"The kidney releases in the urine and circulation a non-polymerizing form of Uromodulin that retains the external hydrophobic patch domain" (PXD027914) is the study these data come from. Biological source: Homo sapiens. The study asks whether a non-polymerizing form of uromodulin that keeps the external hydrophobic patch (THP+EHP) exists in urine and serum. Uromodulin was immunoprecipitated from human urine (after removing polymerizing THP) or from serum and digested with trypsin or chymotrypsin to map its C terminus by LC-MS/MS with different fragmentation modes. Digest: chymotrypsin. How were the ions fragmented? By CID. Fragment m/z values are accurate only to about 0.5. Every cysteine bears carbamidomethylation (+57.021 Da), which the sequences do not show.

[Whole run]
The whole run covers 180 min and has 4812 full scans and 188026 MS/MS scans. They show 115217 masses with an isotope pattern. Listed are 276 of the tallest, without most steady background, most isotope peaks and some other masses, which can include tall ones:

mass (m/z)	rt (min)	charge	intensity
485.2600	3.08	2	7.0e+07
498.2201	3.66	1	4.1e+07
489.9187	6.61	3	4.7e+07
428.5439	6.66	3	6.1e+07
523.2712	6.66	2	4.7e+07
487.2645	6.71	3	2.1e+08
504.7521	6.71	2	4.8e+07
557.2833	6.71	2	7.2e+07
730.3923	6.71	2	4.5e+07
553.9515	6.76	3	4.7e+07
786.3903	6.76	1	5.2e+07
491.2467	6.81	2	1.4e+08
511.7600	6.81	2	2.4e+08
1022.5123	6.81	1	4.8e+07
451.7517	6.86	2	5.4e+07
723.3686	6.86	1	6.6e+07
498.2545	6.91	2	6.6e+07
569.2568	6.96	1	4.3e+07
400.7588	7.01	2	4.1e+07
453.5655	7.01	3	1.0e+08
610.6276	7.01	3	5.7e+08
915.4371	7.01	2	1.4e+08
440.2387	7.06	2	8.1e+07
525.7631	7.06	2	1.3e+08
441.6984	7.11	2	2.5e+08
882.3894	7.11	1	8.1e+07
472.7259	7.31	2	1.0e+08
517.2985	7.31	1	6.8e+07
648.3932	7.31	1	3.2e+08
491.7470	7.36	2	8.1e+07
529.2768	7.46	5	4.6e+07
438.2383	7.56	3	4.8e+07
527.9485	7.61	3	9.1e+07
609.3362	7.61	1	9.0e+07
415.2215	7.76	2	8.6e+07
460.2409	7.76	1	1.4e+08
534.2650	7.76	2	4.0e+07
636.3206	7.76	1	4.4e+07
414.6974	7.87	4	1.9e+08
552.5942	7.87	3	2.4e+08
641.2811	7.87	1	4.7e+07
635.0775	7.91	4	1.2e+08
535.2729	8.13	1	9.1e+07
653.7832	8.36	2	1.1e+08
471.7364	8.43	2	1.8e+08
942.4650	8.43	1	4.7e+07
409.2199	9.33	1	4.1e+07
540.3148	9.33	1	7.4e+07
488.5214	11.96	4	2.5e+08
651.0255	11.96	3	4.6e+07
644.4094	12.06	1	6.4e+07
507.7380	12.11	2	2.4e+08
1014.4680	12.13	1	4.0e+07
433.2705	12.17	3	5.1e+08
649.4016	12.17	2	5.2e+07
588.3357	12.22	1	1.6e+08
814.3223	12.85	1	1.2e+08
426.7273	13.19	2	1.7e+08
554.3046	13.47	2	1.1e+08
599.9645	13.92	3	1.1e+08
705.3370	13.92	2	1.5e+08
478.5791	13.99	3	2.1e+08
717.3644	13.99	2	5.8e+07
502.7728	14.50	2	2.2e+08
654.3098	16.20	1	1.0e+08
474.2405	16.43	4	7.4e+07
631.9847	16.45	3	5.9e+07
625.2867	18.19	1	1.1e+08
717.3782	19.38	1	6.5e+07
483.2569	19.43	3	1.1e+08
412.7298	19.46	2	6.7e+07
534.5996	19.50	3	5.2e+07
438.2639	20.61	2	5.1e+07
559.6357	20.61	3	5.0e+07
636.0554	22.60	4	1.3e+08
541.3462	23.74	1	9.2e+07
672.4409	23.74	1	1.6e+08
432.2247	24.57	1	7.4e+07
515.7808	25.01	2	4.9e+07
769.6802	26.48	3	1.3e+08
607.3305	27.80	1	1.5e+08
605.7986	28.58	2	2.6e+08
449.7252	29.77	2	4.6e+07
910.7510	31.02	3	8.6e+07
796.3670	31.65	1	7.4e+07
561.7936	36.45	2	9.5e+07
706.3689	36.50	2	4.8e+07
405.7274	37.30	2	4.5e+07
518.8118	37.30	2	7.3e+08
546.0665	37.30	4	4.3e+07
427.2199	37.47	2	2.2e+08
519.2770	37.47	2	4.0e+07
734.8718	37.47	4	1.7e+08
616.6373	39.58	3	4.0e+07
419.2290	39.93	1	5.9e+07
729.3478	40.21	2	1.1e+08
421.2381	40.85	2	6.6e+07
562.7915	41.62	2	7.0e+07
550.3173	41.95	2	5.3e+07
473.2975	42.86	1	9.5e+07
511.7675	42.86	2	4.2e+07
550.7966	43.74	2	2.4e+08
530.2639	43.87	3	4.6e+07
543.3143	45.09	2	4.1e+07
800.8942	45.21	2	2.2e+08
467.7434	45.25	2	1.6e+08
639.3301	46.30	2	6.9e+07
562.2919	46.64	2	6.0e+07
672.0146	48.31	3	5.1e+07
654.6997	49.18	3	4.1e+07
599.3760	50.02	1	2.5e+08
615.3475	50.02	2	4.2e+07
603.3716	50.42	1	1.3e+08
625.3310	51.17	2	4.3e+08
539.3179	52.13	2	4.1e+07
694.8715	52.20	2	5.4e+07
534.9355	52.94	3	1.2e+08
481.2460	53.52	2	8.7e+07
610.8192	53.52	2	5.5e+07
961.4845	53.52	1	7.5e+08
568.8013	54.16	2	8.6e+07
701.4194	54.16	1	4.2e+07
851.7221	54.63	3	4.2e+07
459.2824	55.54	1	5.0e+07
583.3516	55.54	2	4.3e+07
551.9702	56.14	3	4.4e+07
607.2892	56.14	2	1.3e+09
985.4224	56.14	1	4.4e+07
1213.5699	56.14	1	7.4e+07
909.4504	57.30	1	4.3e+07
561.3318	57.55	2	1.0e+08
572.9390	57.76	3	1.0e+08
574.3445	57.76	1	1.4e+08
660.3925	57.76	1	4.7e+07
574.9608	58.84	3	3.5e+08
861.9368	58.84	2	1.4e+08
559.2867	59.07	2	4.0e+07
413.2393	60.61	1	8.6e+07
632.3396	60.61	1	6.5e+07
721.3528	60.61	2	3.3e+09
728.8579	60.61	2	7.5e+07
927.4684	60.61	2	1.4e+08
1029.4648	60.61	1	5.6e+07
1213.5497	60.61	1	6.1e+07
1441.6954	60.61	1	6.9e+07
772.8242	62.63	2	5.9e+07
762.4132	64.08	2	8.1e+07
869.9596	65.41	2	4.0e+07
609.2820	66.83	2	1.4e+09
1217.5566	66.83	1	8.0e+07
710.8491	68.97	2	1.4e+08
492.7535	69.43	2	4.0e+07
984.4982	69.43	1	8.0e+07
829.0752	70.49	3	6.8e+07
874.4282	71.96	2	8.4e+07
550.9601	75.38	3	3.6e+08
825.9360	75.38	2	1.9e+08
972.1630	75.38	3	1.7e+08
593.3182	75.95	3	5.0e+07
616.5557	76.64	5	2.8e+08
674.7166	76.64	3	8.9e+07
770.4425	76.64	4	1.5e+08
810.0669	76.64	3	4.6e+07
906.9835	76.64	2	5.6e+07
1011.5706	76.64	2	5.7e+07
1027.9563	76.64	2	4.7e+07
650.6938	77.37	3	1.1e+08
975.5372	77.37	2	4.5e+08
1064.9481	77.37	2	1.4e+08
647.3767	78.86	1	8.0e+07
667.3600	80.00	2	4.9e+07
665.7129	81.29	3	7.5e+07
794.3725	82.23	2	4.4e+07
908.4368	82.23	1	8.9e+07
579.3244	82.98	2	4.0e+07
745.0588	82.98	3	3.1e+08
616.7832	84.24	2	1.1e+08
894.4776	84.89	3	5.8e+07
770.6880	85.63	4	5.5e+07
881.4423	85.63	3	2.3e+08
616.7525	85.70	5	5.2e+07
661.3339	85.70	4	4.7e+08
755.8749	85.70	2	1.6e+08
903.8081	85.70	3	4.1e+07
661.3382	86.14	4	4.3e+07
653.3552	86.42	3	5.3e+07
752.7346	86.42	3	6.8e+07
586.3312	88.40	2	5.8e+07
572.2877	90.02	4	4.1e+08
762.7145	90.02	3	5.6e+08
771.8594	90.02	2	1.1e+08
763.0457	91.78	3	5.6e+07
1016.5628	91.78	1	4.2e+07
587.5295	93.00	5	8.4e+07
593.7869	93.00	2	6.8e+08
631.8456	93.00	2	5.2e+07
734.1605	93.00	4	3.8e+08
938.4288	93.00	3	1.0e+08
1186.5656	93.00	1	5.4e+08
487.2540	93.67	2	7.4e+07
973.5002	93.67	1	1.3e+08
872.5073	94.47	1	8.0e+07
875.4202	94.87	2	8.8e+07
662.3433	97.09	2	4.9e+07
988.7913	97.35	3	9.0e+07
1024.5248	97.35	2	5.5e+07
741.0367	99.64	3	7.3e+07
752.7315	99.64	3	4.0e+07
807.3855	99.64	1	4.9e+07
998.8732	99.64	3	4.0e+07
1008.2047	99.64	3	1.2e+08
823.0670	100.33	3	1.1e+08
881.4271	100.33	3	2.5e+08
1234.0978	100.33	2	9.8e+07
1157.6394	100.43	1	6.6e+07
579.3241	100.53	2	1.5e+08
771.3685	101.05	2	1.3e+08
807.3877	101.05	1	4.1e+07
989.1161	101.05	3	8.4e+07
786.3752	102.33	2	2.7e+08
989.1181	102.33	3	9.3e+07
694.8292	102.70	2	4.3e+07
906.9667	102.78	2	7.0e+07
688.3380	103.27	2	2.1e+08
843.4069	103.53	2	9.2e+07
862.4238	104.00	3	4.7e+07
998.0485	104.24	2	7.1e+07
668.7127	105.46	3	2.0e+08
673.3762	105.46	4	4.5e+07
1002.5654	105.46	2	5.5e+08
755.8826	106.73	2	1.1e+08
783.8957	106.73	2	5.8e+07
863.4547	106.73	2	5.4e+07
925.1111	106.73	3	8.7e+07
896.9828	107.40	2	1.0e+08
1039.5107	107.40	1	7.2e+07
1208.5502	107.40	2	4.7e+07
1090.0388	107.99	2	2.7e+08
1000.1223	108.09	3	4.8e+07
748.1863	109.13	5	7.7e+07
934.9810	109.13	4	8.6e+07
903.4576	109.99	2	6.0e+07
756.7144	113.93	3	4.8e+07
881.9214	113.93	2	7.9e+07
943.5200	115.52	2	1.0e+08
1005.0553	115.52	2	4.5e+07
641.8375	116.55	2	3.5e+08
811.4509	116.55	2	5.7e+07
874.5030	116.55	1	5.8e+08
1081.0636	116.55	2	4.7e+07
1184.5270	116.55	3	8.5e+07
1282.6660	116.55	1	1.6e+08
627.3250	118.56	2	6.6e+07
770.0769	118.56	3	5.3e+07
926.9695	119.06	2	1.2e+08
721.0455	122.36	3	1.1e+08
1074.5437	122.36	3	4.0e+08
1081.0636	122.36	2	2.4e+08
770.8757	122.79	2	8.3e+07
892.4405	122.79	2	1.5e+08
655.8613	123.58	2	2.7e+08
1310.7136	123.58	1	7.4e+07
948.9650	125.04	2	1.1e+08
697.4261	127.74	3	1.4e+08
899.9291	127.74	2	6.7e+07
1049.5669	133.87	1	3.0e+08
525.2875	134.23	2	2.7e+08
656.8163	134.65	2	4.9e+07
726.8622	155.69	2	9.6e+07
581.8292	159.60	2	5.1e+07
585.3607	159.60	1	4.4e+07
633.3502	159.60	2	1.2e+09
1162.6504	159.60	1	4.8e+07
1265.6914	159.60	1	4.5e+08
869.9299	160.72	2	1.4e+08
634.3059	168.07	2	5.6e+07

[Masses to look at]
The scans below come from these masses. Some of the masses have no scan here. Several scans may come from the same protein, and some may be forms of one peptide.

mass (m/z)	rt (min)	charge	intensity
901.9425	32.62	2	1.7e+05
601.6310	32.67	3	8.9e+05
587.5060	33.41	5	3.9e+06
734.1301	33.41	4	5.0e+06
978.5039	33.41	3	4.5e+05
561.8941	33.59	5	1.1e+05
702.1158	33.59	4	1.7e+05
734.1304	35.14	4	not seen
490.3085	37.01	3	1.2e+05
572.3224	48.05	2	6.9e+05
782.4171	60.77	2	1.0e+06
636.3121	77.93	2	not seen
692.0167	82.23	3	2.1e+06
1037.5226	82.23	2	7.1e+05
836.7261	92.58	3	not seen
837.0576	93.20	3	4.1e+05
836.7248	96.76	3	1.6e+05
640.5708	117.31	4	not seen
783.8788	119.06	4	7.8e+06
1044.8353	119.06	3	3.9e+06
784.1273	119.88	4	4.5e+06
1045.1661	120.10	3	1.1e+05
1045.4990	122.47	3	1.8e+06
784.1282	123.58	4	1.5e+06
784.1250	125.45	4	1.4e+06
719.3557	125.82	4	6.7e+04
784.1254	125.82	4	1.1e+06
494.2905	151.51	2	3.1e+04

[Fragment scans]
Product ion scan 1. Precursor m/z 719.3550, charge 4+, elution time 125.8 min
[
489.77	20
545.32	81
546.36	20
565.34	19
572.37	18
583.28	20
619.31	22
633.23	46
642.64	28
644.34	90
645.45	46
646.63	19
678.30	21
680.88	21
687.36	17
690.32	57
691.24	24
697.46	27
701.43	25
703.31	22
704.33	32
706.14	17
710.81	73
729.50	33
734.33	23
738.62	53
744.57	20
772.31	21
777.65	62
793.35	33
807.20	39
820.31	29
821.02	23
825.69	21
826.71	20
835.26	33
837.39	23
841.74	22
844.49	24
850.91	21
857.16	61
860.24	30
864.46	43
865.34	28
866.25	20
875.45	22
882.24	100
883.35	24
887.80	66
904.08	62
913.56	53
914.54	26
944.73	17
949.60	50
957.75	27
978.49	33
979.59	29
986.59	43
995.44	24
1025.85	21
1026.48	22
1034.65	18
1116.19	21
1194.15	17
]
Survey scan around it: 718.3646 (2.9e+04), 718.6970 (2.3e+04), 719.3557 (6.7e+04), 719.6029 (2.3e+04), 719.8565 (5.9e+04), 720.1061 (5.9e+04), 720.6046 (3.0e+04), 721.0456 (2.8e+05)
Peptide matches:
  DVTDISDDRFPKPPEIANGYVEHLF (0.99)
From: Haptoglobin-related protein (HPR, P00739)
Peak labels: 489.77 is y8++; 545.32 is y4; 546.36 is y4 M+1; 633.23 is b17+++; 644.34 is y5; 645.45 is y5 M+1; 690.32 is b19+++; 777.65 is b21+++ or y20+++; 857.16 is b15++; 864.46 is y7; 865.34 is y7 M+1; 887.80 is y23+++; 904.08 is b24+++; 913.56 is b16++; 978.49 is y8; 1034.65 is b19++; 1116.19 is b20++

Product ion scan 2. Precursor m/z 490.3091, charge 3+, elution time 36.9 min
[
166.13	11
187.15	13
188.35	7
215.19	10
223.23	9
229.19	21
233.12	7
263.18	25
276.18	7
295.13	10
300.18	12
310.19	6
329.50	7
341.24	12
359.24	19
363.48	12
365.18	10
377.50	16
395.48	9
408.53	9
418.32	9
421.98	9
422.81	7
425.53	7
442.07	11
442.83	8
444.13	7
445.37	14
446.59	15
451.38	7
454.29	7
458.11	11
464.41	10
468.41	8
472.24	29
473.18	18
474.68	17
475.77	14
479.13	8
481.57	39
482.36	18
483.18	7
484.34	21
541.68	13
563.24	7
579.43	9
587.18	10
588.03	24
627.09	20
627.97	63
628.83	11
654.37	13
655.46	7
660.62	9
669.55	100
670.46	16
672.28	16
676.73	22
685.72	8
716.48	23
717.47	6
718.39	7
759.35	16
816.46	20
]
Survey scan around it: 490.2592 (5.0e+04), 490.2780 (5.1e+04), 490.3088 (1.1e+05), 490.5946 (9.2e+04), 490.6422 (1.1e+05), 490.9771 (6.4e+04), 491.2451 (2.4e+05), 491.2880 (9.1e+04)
Peptide matches:
  VGKKQLVEIEKVV (0.99)
From: Haptoglobin-related protein (HPR, P00739) (or a close relative)
Peak labels: 377.50 is b7++; 408.53 is y7++; 442.07 is b8++; 627.09 is b11++; 654.37 is b6; 655.46 is b6 M+1; 676.73 is b12++ or y12-H2O++; 685.72 is y12++; 716.48 is y6; 717.47 is y6 M+1

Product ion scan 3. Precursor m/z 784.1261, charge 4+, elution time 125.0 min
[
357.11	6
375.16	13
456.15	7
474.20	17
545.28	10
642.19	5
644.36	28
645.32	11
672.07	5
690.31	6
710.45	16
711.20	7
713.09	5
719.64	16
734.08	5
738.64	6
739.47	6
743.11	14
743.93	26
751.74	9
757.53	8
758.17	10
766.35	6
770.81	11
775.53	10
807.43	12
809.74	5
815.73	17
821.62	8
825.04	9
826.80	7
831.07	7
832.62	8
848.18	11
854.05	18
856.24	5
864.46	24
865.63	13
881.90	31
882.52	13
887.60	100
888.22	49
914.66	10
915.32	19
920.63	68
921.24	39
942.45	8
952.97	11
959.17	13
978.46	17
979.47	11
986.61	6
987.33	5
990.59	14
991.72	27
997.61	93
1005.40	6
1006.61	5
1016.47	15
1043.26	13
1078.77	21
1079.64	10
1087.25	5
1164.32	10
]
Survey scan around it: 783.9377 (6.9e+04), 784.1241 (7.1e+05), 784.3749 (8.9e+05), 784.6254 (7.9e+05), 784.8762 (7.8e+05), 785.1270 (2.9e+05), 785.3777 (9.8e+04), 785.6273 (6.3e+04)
Relative to scan 1, this peptide measures about 259.08 Da heavier. Shared peaks include that scan's y4, y5, y7, y8 and y23+++. Shifted by that mass, divided by the ion's charge: scan 1's b15++ to 986.61 (b18++ here), b16++ to 1043.26 (b19++ here), b17+++ to 719.64 (b20+++ here), b19++ to 1164.32 (b22++ here).
Peptide matches:
  SGN[+0.9840]DVTDISDDRFPKPPEIANGYVEHLF (0.95)
From: Haptoglobin-related protein (HPR, P00739)
Peak labels: 357.11 is b4-H2O; 375.16 is b4; 456.15 is b5-H2O; 474.20 is b5; 545.28 is y4; 644.36 is y5; 645.32 is y5 M+1; 690.31 is b7; 719.64 is b20+++; 807.43 is y6; 825.04 is b15++; 854.05 is y22+++; 856.24 is y15++; 864.46 is y7; 865.63 is y7 M+1; 887.60 is y23+++; 920.63 is y24+++ or y16-H2O++; 978.46 is y8; 979.47 is y8 M+1; 986.61 is b18++; 987.33 is b10-H2O; 997.61 is y26+++; 1005.40 is b10; 1016.47 is y27+++; 1043.26 is b19++; 1078.77 is b20++; 1164.32 is b22++

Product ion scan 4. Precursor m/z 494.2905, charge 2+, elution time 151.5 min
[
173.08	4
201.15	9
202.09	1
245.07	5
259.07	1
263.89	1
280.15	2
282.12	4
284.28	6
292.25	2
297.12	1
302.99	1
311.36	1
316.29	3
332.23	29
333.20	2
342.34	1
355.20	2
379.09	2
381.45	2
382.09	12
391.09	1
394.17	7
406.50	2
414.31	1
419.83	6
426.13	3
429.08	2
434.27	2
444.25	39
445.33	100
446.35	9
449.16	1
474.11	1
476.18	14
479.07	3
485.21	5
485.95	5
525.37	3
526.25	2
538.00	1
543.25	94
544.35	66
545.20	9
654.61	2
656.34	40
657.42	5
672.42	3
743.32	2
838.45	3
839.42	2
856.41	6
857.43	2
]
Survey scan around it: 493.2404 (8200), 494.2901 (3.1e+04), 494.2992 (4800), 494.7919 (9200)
Peptide matches:
  SDLGAVISLL (0.99)
From: Haptoglobin-related protein (HPR, P00739)
Peak labels: 245.07 is y2; 332.23 is y3; 355.20 is b4-H2O; 426.13 is b5-H2O; 444.25 is b5; 445.33 is y4; 446.35 is y4 M+1; 525.37 is b6-H2O; 543.25 is b6; 544.35 is y5; 545.20 is y5 M+1; 656.34 is b7; 657.42 is b7 M+1; 672.42 is y7; 743.32 is b8; 838.45 is b9-H2O; 839.42 is b9-H2O M+1; 856.41 is b9; 857.43 is b9 M+1

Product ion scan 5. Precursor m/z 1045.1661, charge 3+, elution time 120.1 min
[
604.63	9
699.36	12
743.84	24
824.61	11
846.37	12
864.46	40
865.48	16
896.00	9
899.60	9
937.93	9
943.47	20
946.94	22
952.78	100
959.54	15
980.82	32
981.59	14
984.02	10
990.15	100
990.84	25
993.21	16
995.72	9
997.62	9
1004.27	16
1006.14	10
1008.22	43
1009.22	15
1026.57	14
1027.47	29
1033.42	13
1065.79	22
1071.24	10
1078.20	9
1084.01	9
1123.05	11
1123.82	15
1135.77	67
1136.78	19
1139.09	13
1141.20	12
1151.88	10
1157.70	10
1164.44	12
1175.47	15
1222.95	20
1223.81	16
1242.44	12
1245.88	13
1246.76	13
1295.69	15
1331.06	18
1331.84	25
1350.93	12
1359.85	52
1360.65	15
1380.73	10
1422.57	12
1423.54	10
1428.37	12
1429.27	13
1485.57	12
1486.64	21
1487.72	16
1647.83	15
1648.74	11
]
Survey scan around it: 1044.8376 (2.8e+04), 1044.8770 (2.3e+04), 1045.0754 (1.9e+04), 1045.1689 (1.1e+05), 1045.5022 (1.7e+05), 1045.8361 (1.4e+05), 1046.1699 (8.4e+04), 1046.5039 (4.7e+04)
Same neutral mass as scan 3, in a different charge state, but 5 min earlier. A modification may sit on another residue here, which would move the fragments between the two sites. Recurring here: scan 3's b15++, b22++ and y7.
Peptide matches:
  SGNDVTDISDDRFPKPPEIAN[+0.9840]GYVEHLF (0.98)
From: Haptoglobin-related protein (HPR, P00739)
Peak labels: 824.61 is b15++; 846.37 is y7-H2O; 864.46 is y7; 865.48 is y7 M+1; 952.78 is b26+++; 990.15 is b27+++; 1004.27 is b10; 1008.22 is y17++; 1033.42 is y9-NH3 or b19-H2O++; 1065.79 is y18++; 1078.20 is b20++; 1123.05 is y19++; 1135.77 is b21++; 1164.44 is b22++; 1222.95 is y21++; 1245.88 is b23++; 1331.06 is y23++; 1359.85 is b25++; 1380.73 is y24++; 1422.57 is b13; 1423.54 is b13 M+1; 1428.37 is b26++; 1486.64 is y13; 1487.72 is y13 M+1; 1647.83 is b15; 1648.74 is b15 M+1

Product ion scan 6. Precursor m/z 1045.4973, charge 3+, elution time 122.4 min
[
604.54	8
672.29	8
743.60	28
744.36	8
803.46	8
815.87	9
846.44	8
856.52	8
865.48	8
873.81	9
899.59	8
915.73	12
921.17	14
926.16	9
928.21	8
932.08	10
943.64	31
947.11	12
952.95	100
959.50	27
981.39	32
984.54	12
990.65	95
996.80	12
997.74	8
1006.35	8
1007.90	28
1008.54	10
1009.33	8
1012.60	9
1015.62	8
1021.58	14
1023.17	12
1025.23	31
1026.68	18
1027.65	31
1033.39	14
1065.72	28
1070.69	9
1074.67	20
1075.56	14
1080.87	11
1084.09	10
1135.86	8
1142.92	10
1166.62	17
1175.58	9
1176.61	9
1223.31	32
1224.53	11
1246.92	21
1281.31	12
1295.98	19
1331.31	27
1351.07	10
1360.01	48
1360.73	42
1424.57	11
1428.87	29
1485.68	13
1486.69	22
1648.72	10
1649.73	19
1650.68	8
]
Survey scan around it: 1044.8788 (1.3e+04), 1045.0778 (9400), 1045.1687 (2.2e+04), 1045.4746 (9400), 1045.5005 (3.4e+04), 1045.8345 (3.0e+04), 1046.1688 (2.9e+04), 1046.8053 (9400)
Relative to scan 5, this peptide measures about 0.99 Da heavier. The peaks in common include that scan's b25++, b26++, b26+++, y13, y17++, y18++, y21++ and y23++.
Peptide matches:
  SGN[+0.9840]DVTDISDDRFPKPPEIAN[+0.9840]GYVEHLF (0.75)
  other (0.25)
From: Haptoglobin-related protein (HPR, P00739), if the peptide is right
Peak labels: 672.29 is b7-H2O; 803.46 is b8; 815.87 is b15-H2O++ or y21+++; 846.44 is y7-H2O; 856.52 is y15++; 873.81 is b16++; 952.95 is b26+++; 990.65 is b27+++; 1007.90 is y17++; 1065.72 is y18++; 1166.62 is y20++; 1223.31 is y21++; 1295.98 is b24++; 1331.31 is y23++; 1360.01 is b25++; 1428.87 is b26++; 1485.68 is b27++; 1486.69 is y13; 1648.72 is b15

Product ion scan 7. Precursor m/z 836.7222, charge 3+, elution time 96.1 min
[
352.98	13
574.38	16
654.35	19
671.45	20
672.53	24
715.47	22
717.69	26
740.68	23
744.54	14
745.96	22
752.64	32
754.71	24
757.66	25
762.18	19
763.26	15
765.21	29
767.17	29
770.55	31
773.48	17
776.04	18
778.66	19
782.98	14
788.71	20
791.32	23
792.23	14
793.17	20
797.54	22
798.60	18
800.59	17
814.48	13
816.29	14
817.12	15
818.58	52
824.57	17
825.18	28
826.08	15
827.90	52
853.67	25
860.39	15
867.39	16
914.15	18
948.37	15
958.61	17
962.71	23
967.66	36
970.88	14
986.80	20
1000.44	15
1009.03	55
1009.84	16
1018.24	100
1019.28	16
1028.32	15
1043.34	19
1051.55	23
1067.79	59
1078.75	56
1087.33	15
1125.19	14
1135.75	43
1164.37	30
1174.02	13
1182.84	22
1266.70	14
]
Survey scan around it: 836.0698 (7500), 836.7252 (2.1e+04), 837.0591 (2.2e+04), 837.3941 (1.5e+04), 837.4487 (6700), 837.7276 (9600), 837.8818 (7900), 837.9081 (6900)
Compared with scan 3, this peptide measures about 625.33 Da lighter. The peaks in common include that scan's b15++, b18++, b19++, b20++ and b22++. Moved by the same mass: that scan's y8 to 352.98 (y3 here).
Peptide matches:
  SGN[+0.9840]DVTDISDDRFPKPPEIANGY (0.75)
  other (0.25)
From: Haptoglobin-related protein (HPR, P00739), if the peptide is right
Peak labels: 352.98 is y3; 752.64 is y13++; 825.18 is b15++; 853.67 is y15++; 860.39 is y8; 967.66 is y17++; 986.80 is b18++; 1018.24 is y18++; 1043.34 is b19++; 1067.79 is y19++; 1078.75 is b20++; 1125.19 is y20++; 1135.75 is b21++; 1164.37 is b22++; 1182.84 is y21++

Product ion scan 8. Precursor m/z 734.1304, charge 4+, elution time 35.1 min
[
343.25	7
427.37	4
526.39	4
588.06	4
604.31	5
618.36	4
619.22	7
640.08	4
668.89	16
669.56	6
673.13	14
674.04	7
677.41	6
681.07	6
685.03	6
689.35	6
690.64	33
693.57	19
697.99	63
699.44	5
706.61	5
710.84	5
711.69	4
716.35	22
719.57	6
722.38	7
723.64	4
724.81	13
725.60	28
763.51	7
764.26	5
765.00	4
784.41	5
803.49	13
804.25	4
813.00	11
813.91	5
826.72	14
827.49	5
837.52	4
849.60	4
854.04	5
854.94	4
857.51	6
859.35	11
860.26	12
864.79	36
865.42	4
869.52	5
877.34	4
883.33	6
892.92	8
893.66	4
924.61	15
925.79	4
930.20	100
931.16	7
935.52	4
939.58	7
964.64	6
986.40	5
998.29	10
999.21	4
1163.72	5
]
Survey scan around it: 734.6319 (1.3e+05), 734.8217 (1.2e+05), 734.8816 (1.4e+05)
Peptide matches:
  INKAVGDKLPECEAVCGKPKNPANPVQ (0.99)
From: Haptoglobin-related protein (HPR, P00739) (or a close relative)
Peak labels: 343.25 is y3; 427.37 is b4; 526.39 is b5; 722.38 is y7-NH3; 763.51 is b14++; 803.49 is y22+++; 813.00 is b15++; 826.72 is b23+++ or b8; 860.26 is y24+++; 864.79 is b24+++; 892.92 is b16++; 930.20 is b26+++; 939.58 is b9; 964.64 is y9; 998.29 is y18++

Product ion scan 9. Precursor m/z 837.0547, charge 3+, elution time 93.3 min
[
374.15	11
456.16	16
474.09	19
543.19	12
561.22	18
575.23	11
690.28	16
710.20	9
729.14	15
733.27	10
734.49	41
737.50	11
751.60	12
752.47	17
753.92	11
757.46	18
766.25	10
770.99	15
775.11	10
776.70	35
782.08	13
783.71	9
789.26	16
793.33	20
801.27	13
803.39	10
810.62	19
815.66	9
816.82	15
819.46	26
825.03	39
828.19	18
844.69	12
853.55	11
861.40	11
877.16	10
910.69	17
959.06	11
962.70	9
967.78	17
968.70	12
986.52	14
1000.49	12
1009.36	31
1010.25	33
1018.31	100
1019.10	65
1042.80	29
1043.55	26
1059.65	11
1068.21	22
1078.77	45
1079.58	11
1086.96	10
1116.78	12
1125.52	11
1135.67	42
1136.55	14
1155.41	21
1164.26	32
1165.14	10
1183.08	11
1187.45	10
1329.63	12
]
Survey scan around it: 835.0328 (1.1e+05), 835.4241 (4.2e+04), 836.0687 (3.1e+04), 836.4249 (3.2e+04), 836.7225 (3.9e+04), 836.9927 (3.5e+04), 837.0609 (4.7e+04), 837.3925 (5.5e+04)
Against scan 3, this peptide measures about 624.33 Da lighter. The peaks in common include scan 3's b5, b7, b15++, b18++, b20++ and b22++. Moved by the same mass, divided by the ion's charge: that scan's y26+++ to 789.26 (y21+++ here).
Peptide matches:
  SGN[+0.9840]DVTDISDDRFPKPPEIAN[+0.9840]GY (0.95)
From: Haptoglobin-related protein (HPR, P00739)
Peak labels: 456.16 is b5-H2O; 474.09 is b5; 575.23 is b6; 690.28 is b7; 776.70 is b22+++; 789.26 is y21+++; 803.39 is b8; 810.62 is y14++; 825.03 is b15++; 861.40 is y8; 910.69 is y16++; 986.52 is b18++; 1018.31 is y18++; 1068.21 is y19++; 1078.77 is b20++; 1125.52 is y20++; 1164.26 is b22++; 1183.08 is y21++

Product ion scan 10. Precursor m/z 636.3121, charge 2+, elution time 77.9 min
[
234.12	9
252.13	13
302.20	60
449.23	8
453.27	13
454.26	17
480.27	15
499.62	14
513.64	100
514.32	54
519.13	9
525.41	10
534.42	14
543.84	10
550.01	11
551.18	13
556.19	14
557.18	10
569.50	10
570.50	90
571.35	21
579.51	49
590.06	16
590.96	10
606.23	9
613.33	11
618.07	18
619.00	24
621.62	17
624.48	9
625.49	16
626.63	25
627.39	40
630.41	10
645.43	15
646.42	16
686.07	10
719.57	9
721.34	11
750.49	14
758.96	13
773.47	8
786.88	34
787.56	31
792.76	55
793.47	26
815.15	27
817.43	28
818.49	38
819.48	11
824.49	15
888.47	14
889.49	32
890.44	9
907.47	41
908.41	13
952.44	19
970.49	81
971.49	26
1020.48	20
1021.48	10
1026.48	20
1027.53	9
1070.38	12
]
Peptide matches:
  GGHLDAKGSFPW (0.99)
From: Haptoglobin-related protein (HPR, P00739) (or a close relative)
Peak labels: 234.12 is b3-H2O; 252.13 is b3; 302.20 is y2; 449.23 is y3; 454.26 is y8++; 480.27 is b5; 579.51 is y10++; 627.39 is parent-H2O++; 721.34 is y6; 907.47 is y8; 908.41 is y8 M+1; 952.44 is b10-H2O; 970.49 is b10; 971.49 is b10 M+1; 1020.48 is y9; 1021.48 is y9 M+1

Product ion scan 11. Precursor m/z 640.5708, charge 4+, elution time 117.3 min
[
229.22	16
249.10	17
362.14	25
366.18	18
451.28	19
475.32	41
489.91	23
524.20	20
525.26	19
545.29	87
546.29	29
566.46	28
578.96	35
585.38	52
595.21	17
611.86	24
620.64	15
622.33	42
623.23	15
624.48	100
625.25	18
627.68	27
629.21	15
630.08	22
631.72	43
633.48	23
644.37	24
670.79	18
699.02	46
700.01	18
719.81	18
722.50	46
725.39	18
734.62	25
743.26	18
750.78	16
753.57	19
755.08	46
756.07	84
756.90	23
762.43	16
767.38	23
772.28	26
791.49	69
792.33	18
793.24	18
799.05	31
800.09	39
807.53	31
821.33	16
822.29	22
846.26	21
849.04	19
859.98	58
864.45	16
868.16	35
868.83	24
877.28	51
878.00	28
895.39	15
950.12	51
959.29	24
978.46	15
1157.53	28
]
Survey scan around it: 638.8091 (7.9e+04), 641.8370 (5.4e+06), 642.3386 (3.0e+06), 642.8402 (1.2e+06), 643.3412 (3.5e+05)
Against scan 1, this peptide measures about 315.14 Da lighter. The peaks in common include scan 1's y4, y5, y7, y8 and y8++. Moved by the same mass, divided by the ion's charge: scan 1's b16++ to 756.07 (b13++ here), b19++ to 877.28 (b16++ here), b19+++ to 585.38 (b16+++ here).
Peptide matches:
  DISDDRFPKPPEIANGYVEHLF (0.99)
From: Haptoglobin-related protein (HPR, P00739)
Peak labels: 229.22 is b2; 489.91 is y8++; 545.29 is y4; 585.38 is b16+++; 644.37 is y5; 756.07 is b13++; 791.49 is b14++; 807.53 is y6 or y14++; 864.45 is y7; 868.16 is b16-H2O++; 877.28 is b16++; 978.46 is y8

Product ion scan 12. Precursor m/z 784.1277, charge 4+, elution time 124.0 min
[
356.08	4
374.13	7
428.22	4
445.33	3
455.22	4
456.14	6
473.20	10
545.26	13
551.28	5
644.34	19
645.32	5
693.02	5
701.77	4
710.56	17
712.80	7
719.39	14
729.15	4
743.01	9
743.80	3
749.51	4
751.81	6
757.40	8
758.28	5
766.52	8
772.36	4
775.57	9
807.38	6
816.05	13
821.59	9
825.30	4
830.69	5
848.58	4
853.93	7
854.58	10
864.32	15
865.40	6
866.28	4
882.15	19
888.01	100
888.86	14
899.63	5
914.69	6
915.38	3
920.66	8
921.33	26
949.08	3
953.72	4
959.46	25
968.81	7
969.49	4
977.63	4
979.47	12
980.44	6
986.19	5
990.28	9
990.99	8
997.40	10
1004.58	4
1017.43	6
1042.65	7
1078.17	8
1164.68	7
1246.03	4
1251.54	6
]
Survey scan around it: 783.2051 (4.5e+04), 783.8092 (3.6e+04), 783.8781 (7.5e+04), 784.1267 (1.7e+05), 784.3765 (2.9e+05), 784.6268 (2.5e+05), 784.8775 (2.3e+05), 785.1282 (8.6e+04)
Same precursor as scan 3. A modification may sit on another residue here, which would move the fragments between the two sites. Recurring here: that scan's b18++, b20+++, y4, y5, y6, y23+++ and y26+++.
Peptide matches:
  SGNDVTDISDDRFPKPPEIAN[+0.9840]GYVEHLF (0.90)
  SGNDVTDISDDRFPKPPEIANGYVEHLF isolated at M+1 (0.05)
From: Haptoglobin-related protein (HPR, P00739)
Peak labels (best match): 356.08 is b4-H2O; 374.13 is b4; 455.22 is b5-H2O; 456.14 is b5-NH3; 473.20 is b5; 545.26 is y4; 644.34 is y5; 645.32 is y5 M+1; 719.39 is b20+++; 757.40 is b21+++; 807.38 is y6; 816.05 is y21+++ or b15-NH3++; 888.01 is y23+++; 959.46 is y25+++; 979.47 is y8; 980.44 is y8 M+1; 986.19 is b18++; 990.28 is b27+++; 997.40 is y26+++; 1042.65 is b19++; 1078.17 is b20++

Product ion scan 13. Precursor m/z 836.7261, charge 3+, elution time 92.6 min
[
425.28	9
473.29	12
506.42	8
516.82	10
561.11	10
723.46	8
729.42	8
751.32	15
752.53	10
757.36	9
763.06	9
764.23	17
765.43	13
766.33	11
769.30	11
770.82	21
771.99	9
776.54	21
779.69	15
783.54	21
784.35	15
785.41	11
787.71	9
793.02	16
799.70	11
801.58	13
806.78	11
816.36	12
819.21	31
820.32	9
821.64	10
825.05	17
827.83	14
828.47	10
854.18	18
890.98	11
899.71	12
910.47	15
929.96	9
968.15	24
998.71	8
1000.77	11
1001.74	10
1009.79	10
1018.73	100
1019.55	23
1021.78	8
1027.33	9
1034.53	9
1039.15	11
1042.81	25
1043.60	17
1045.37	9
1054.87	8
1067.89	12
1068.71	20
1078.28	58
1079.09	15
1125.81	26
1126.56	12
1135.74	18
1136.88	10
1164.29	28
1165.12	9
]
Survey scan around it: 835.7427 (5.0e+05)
Against scan 9, this peptide measures about 0.99 Da lighter. Shared peaks include that scan's b20++, b22++, y16++, y18++ and y20++.
Peptide matches:
  SGNDVTDISDDRFPKPPEIAN[+0.9840]GY (0.80)
  other (0.20)
From: Haptoglobin-related protein (HPR, P00739), if the peptide is right
Peak labels: 425.28 is y4; 473.29 is b5; 764.23 is y7; 854.18 is y15++; 910.47 is y16++; 968.15 is y17++; 1018.73 is y18++; 1042.81 is b19++; 1078.28 is b20++; 1125.81 is y20++; 1135.74 is b21++; 1164.29 is b22++

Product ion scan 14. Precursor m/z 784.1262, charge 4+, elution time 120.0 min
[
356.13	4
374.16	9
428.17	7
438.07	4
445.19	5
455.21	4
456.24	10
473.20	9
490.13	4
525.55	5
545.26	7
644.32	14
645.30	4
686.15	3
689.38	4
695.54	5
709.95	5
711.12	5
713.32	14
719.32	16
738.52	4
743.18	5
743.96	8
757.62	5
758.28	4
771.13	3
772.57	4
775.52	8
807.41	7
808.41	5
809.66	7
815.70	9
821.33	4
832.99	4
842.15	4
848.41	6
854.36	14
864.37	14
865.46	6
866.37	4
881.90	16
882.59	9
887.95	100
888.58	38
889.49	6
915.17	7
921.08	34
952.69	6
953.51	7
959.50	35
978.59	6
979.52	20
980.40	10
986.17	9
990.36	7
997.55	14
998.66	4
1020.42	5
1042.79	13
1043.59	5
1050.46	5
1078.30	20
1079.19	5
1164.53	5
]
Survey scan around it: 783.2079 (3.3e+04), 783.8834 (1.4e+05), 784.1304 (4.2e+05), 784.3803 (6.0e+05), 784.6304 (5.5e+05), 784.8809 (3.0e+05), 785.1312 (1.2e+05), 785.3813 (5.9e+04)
The same precursor as scan 3, but 5 min earlier. A modification may sit on another residue here, which would move the fragments between the two sites. The peaks in common include scan 3's b20++, b20+++, y4, y5, y6, y7, y22+++ and y23+++.
Peptide matches:
  SGNDVTDISDDRFPKPPEIAN[+0.9840]GYVEHLF (0.90)
From: Haptoglobin-related protein (HPR, P00739)
Peak labels: 356.13 is b4-H2O; 374.16 is b4; 455.21 is b5-H2O; 456.24 is b5-NH3; 473.20 is b5; 545.26 is y4; 644.32 is y5; 645.30 is y5 M+1; 719.32 is b20+++; 743.96 is y13++; 807.41 is y6; 854.36 is y22+++; 864.37 is y7; 865.46 is y7 M+1; 887.95 is y23+++; 921.08 is y24+++ or y16-H2O++; 959.50 is y25+++; 979.52 is y8; 980.40 is y8 M+1; 986.17 is b18++; 1042.79 is b19++; 1050.46 is y9; 1078.30 is b20++

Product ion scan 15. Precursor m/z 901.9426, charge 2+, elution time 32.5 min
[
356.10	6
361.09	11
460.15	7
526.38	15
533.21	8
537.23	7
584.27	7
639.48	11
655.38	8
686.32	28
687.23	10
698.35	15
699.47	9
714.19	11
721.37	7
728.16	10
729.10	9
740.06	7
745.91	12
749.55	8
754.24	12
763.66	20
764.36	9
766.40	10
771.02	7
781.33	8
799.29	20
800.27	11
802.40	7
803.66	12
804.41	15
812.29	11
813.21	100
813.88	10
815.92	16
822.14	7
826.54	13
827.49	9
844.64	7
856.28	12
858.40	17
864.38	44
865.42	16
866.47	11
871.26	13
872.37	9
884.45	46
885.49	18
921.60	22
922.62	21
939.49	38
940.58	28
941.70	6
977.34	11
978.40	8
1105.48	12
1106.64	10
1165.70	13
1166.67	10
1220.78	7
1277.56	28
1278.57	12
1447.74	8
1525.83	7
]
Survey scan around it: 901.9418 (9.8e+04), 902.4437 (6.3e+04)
Compared with scan 8, the neutral mass is about 1130.62 Da lighter. Shared peaks include that scan's b5, b9 and b15++.
Peptide matches:
  INKAVGDKLPECEAVC (0.99)
From: Haptoglobin-related protein (HPR, P00739) (or a close relative)
Peak labels: 356.10 is b3; 460.15 is y4-H2O; 526.38 is b5; 639.48 is y11++; 698.35 is b7; 699.47 is b7 M+1; 813.21 is b15++; 826.54 is b8; 864.38 is y7; 865.42 is y7 M+1; 921.60 is b9-H2O; 939.49 is b9; 940.58 is b9 M+1; 977.34 is y8; 978.40 is y8 M+1; 1105.48 is y9; 1106.64 is y9 M+1; 1165.70 is b11; 1166.67 is b11 M+1; 1277.56 is y11; 1278.57 is y11 M+1; 1447.74 is y13; 1525.83 is b14

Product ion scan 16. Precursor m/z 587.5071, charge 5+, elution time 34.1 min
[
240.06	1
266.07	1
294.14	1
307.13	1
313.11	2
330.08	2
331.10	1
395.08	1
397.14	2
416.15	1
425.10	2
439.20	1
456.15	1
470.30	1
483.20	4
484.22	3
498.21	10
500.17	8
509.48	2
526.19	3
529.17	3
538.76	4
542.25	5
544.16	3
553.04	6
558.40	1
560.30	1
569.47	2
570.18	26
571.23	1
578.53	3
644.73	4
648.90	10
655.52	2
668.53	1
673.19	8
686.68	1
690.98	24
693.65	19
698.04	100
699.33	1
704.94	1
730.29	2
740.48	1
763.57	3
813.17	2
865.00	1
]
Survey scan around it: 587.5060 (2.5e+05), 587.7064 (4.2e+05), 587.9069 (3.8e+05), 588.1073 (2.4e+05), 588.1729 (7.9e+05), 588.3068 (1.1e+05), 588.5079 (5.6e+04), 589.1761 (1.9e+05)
Peptide matches:
  INKAVGDKLPECEAVCGKPKNPANPVQ (0.90)
From: Haptoglobin-related protein (HPR, P00739) (or a close relative)
Peak labels: 498.21 is a5; 526.19 is b5; 763.57 is b14++

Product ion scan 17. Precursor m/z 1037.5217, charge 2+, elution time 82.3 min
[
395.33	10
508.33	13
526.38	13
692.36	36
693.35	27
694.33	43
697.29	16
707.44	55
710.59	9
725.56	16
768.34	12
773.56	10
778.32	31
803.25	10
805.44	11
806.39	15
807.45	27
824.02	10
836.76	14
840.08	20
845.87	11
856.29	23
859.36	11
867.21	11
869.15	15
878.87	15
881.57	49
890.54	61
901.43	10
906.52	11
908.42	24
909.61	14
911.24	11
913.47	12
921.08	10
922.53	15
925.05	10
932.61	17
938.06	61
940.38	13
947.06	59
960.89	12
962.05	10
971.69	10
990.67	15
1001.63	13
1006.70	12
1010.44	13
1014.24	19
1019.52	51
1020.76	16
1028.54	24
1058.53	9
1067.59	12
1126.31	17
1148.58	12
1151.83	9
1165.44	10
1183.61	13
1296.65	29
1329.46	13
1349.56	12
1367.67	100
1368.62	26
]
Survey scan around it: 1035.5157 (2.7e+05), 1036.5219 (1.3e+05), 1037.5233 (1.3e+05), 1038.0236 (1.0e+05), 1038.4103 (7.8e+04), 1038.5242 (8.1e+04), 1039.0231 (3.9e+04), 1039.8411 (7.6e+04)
Peptide matches:
  LN[+0.9840]HSEN[+0.9840]ATAKDIAPTLTLY (0.90)
From: Haptoglobin-related protein (HPR, P00739) (or a close relative)
Peak labels: 697.29 is b6; 707.44 is y6; 768.34 is b7; 778.32 is y7; 890.54 is b17++; 940.38 is b9; 947.06 is b18++; 1006.70 is y9; 1028.54 is parent-H2O++; 1165.44 is b11-H2O; 1183.61 is b11; 1296.65 is b12; 1367.67 is b13; 1368.62 is b13 M+1

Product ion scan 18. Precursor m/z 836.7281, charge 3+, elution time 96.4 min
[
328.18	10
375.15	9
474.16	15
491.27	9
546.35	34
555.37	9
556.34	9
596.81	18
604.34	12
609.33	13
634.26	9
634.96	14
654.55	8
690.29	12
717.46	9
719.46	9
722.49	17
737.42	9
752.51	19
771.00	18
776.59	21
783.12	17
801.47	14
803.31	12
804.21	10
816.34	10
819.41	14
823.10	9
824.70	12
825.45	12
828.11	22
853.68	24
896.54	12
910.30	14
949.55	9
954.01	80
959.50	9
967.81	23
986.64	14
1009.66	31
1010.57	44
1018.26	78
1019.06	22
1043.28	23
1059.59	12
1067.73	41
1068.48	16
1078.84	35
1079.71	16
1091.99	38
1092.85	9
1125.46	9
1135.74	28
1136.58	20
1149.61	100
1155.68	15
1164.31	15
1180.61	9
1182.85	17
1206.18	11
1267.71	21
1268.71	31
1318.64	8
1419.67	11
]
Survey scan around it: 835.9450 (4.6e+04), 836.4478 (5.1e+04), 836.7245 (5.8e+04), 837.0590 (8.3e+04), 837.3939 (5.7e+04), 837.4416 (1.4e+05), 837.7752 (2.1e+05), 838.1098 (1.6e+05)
Relative to scan 9, the neutral mass is about 0.98 Da lighter. The peaks in common include scan 9's b20++, b22++, b22+++, y16++, y18++, y19++, y20++ and y21++.
Peptide matches:
  SGN[+0.9840]DVTDISDDRFPKPPEIANGY (0.80)
  other (0.20)
From: Haptoglobin-related protein (HPR, P00739), if the peptide is right
Peak labels: 375.15 is b4; 474.16 is b5; 690.29 is b7; 776.59 is b22+++; 803.31 is b8; 853.68 is y15++; 910.30 is y16++; 967.81 is y17++; 986.64 is b18++; 1018.26 is y18++; 1043.28 is b19++; 1067.73 is y19++; 1068.48 is y10-NH3; 1078.84 is b20++; 1125.46 is y20++; 1135.74 is b21++; 1164.31 is b22++; 1182.85 is y21++

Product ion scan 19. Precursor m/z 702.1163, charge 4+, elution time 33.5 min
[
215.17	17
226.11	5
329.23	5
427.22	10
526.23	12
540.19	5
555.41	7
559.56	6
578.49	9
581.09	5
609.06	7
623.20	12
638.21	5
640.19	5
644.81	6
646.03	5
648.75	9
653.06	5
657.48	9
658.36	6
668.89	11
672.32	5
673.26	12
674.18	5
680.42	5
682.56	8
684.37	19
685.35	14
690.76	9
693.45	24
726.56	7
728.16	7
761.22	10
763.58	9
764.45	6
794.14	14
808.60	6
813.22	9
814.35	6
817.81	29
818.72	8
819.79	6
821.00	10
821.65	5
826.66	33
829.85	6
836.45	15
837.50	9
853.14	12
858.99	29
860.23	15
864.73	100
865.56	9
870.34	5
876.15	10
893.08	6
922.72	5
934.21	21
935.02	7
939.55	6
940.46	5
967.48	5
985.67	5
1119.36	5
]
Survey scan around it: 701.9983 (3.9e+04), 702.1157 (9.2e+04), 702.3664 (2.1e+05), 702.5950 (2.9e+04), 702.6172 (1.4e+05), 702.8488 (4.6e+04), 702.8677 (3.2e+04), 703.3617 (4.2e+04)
Compared with scan 8, this peptide measures about 128.06 Da lighter. Recurring here: that scan's b4, b5, b9, b14++, b15++, b16++ and b24+++. Shifted by that mass, divided by the ion's charge: scan 8's y3 to 215.17 (y2 here), y9 to 836.45 (y8 here), y18++ to 934.21 (y17++ here).
Peptide matches:
  INKAVGDKLPECEAVCGKPKNPANPV (0.99)
From: Haptoglobin-related protein (HPR, P00739) (or a close relative)
Peak labels: 215.17 is y2; 329.23 is y3; 427.22 is b4; 526.23 is b5; 623.20 is y17+++; 657.48 is b18+++; 680.42 is b7-H2O; 763.58 is b14++; 813.22 is b15++; 821.00 is y15++; 826.66 is b23+++ or b8; 836.45 is y8; 837.50 is y8 M+1; 864.73 is b24+++; 893.08 is b16++; 934.21 is y17++; 939.55 is b9; 985.67 is b18++

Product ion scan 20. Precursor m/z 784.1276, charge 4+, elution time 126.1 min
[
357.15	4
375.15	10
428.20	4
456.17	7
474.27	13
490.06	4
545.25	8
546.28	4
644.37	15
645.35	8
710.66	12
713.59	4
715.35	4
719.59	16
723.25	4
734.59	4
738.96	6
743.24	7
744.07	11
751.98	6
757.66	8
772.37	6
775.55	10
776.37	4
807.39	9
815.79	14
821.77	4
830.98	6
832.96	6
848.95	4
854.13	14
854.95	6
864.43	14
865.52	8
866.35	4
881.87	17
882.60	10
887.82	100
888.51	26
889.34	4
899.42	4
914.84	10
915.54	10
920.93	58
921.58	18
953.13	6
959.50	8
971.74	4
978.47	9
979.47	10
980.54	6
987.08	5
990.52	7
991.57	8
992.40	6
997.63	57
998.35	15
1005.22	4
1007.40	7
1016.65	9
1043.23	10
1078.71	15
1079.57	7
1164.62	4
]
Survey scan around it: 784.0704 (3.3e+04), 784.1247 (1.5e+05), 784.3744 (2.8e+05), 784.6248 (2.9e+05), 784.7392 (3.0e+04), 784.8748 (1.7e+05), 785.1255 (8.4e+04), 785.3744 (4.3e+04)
Same precursor as scan 12, but 2 min later. A modification may sit on another residue here, which would move the fragments between the two sites. Recurring here: that scan's b20+++, y4, y5, y6, y23+++ and y26+++.
Peptide matches:
  SGN[+0.9840]DVTDISDDRFPKPPEIANGYVEHLF (0.90)
From: Haptoglobin-related protein (HPR, P00739)
Peak labels: 357.15 is b4-H2O; 375.15 is b4; 456.17 is b5-H2O; 474.27 is b5; 545.25 is y4; 644.37 is y5; 645.35 is y5 M+1; 710.66 is y18+++; 719.59 is b20+++; 807.39 is y6; 815.79 is y21+++ or b15-H2O++; 854.13 is y22+++; 864.43 is y7; 865.52 is y7 M+1; 887.82 is y23+++; 978.47 is y8; 997.63 is y26+++; 1043.23 is b19++; 1078.71 is b20++

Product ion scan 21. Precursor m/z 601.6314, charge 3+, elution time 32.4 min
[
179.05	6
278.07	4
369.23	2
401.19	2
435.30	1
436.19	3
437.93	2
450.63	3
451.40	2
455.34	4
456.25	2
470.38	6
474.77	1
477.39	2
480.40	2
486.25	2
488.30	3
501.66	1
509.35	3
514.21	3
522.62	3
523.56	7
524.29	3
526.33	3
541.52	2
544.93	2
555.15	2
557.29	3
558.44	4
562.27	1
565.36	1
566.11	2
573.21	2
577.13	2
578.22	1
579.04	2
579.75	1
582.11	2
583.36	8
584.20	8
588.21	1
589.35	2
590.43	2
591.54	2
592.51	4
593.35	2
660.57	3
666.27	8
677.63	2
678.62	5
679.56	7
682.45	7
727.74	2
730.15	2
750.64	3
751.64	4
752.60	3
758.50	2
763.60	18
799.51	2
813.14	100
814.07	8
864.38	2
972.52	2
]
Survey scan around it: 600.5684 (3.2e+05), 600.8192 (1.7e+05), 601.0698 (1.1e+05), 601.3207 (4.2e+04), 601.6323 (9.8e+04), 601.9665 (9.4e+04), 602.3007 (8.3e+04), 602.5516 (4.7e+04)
The same neutral mass as scan 15, in a different charge state and at about the same time. Recurring here: that scan's b5, b15++ and y7.
Peptide matches:
  INKAVGDKLPECEAVC (0.90)
From: Haptoglobin-related protein (HPR, P00739) (or a close relative)
Peak labels: 179.05 is y1; 278.07 is y2; 470.38 is b9++; 526.33 is b5; 763.60 is b14++; 813.14 is b15++; 864.38 is y7

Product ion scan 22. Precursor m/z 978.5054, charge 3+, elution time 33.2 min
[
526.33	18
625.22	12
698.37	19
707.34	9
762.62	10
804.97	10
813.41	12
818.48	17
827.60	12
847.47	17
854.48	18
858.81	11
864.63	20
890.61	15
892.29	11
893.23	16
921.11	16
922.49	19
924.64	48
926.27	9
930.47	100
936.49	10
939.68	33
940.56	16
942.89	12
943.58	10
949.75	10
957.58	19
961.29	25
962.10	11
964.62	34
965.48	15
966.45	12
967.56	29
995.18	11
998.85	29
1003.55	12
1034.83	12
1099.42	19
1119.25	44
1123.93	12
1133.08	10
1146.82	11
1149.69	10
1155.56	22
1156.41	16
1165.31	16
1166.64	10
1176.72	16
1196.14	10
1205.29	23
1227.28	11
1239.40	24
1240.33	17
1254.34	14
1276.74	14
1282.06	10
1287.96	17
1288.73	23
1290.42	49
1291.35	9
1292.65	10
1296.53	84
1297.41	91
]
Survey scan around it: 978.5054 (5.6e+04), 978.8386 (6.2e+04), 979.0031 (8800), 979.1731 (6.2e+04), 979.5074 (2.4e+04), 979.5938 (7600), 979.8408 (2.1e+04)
The same neutral mass as scan 8, in a different charge state, but 2 min earlier. Recurring here: that scan's b5, b9, b16++ and y9.
Peptide matches:
  INKAVGDKLPECEAVCGKPKNPANPVQ (0.99)
From: Haptoglobin-related protein (HPR, P00739) (or a close relative)
Peak labels: 526.33 is b5; 625.22 is y6; 698.37 is b7; 804.97 is y15++; 893.23 is b16++; 939.68 is b9; 940.56 is b9 M+1; 949.75 is y17++; 964.62 is y9; 965.48 is y9 M+1; 1149.69 is y11; 1239.40 is b23++; 1254.34 is y23++; 1292.65 is y12-NH3; 1296.53 is b24++

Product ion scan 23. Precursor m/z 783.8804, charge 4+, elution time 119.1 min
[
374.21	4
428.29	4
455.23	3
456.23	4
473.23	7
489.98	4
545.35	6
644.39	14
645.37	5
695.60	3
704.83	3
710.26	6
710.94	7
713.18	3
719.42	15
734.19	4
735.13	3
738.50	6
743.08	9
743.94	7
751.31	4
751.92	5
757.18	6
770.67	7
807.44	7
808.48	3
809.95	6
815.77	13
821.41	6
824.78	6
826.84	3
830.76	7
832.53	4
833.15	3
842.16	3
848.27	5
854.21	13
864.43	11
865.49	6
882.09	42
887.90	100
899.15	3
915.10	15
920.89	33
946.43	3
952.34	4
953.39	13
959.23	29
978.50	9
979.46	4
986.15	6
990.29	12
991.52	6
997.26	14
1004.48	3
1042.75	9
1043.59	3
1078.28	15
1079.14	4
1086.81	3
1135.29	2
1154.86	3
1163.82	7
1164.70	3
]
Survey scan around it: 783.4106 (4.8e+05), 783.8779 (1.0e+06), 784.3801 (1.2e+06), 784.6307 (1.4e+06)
Compared with scan 3, the neutral mass is about 0.98 Da lighter. Shared peaks include scan 3's b20+++, y4, y5, y7, y8, y22+++, y23+++ and y26+++.
Peptide matches:
  SGNDVTDISDDRFPKPPEIANGYVEHLF (0.99)
From: Haptoglobin-related protein (HPR, P00739)
Peak labels: 374.21 is b4; 455.23 is b5-H2O; 456.23 is b5-NH3; 473.23 is b5; 545.35 is y4; 644.39 is y5; 645.37 is y5 M+1; 719.42 is b20+++; 815.77 is y21+++ or b15-H2O++; 854.21 is y22+++; 864.43 is y7; 865.49 is y7 M+1; 887.90 is y23+++; 959.23 is y25+++; 978.50 is y8; 979.46 is y8 M+1; 986.15 is b18++; 997.26 is y26+++; 1004.48 is b10; 1042.75 is b19++; 1078.28 is b20++

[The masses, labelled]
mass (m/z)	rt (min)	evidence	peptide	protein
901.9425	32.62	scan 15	INKAVGDKLPECEAVC	HPR (or a close relative)
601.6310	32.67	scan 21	INKAVGDKLPECEAVC	HPR (or a close relative)
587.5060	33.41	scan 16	INKAVGDKLPECEAVCGKPKNPANPVQ	HPR (or a close relative)
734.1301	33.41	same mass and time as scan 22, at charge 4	INKAVGDKLPECEAVCGKPKNPANPVQ	HPR (or a close relative)
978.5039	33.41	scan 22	INKAVGDKLPECEAVCGKPKNPANPVQ	HPR (or a close relative)
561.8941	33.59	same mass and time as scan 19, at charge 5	INKAVGDKLPECEAVCGKPKNPANPV	HPR (or a close relative)
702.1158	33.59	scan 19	INKAVGDKLPECEAVCGKPKNPANPV	HPR (or a close relative)
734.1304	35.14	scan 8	INKAVGDKLPECEAVCGKPKNPANPVQ	HPR (or a close relative)
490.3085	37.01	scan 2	VGKKQLVEIEKVV	HPR (or a close relative)
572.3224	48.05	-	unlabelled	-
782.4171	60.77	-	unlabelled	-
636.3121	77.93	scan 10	GGHLDAKGSFPW	HPR (or a close relative)
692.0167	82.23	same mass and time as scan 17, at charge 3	LN[+0.9840]HSEN[+0.9840]ATAKDIAPTLTLY	HPR (or a close relative)
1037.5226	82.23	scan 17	LN[+0.9840]HSEN[+0.9840]ATAKDIAPTLTLY	HPR (or a close relative)
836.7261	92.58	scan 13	SGNDVTDISDDRFPKPPEIAN[+0.9840]GY (uncertain)	HPR, if the peptide is right
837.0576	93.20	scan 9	SGN[+0.9840]DVTDISDDRFPKPPEIAN[+0.9840]GY	HPR
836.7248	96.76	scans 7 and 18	SGN[+0.9840]DVTDISDDRFPKPPEIANGY (uncertain)	HPR, if the peptide is right
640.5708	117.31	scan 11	DISDDRFPKPPEIANGYVEHLF	HPR
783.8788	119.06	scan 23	SGNDVTDISDDRFPKPPEIANGYVEHLF	HPR
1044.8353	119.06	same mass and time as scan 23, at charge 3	SGNDVTDISDDRFPKPPEIANGYVEHLF	HPR
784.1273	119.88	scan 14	SGNDVTDISDDRFPKPPEIAN[+0.9840]GYVEHLF	HPR
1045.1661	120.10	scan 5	SGNDVTDISDDRFPKPPEIAN[+0.9840]GYVEHLF	HPR
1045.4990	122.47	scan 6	SGN[+0.9840]DVTDISDDRFPKPPEIAN[+0.9840]GYVEHLF (uncertain)	HPR, if the peptide is right
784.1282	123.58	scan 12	SGNDVTDISDDRFPKPPEIAN[+0.9840]GYVEHLF	HPR
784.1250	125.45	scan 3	SGN[+0.9840]DVTDISDDRFPKPPEIANGYVEHLF	HPR
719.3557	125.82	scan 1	DVTDISDDRFPKPPEIANGYVEHLF	HPR
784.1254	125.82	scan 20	SGN[+0.9840]DVTDISDDRFPKPPEIANGYVEHLF	HPR
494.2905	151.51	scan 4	SDLGAVISLL	HPR

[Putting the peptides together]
- Scans 1, 2, 3, 4, 5, 8, 9, 10, 11, 12, 14, 15, 16, 17, 19, 20, 21, 22 and 23: 11 peptides of Haptoglobin-related protein (HPR, P00739). These scans cover residues 2-11, 22-49, 76-102, 106-117 and 148-179 of its 348 residues. 6 of the peptides could also come from a close relative. Scans 6, 7, 13 and 18 may belong here too.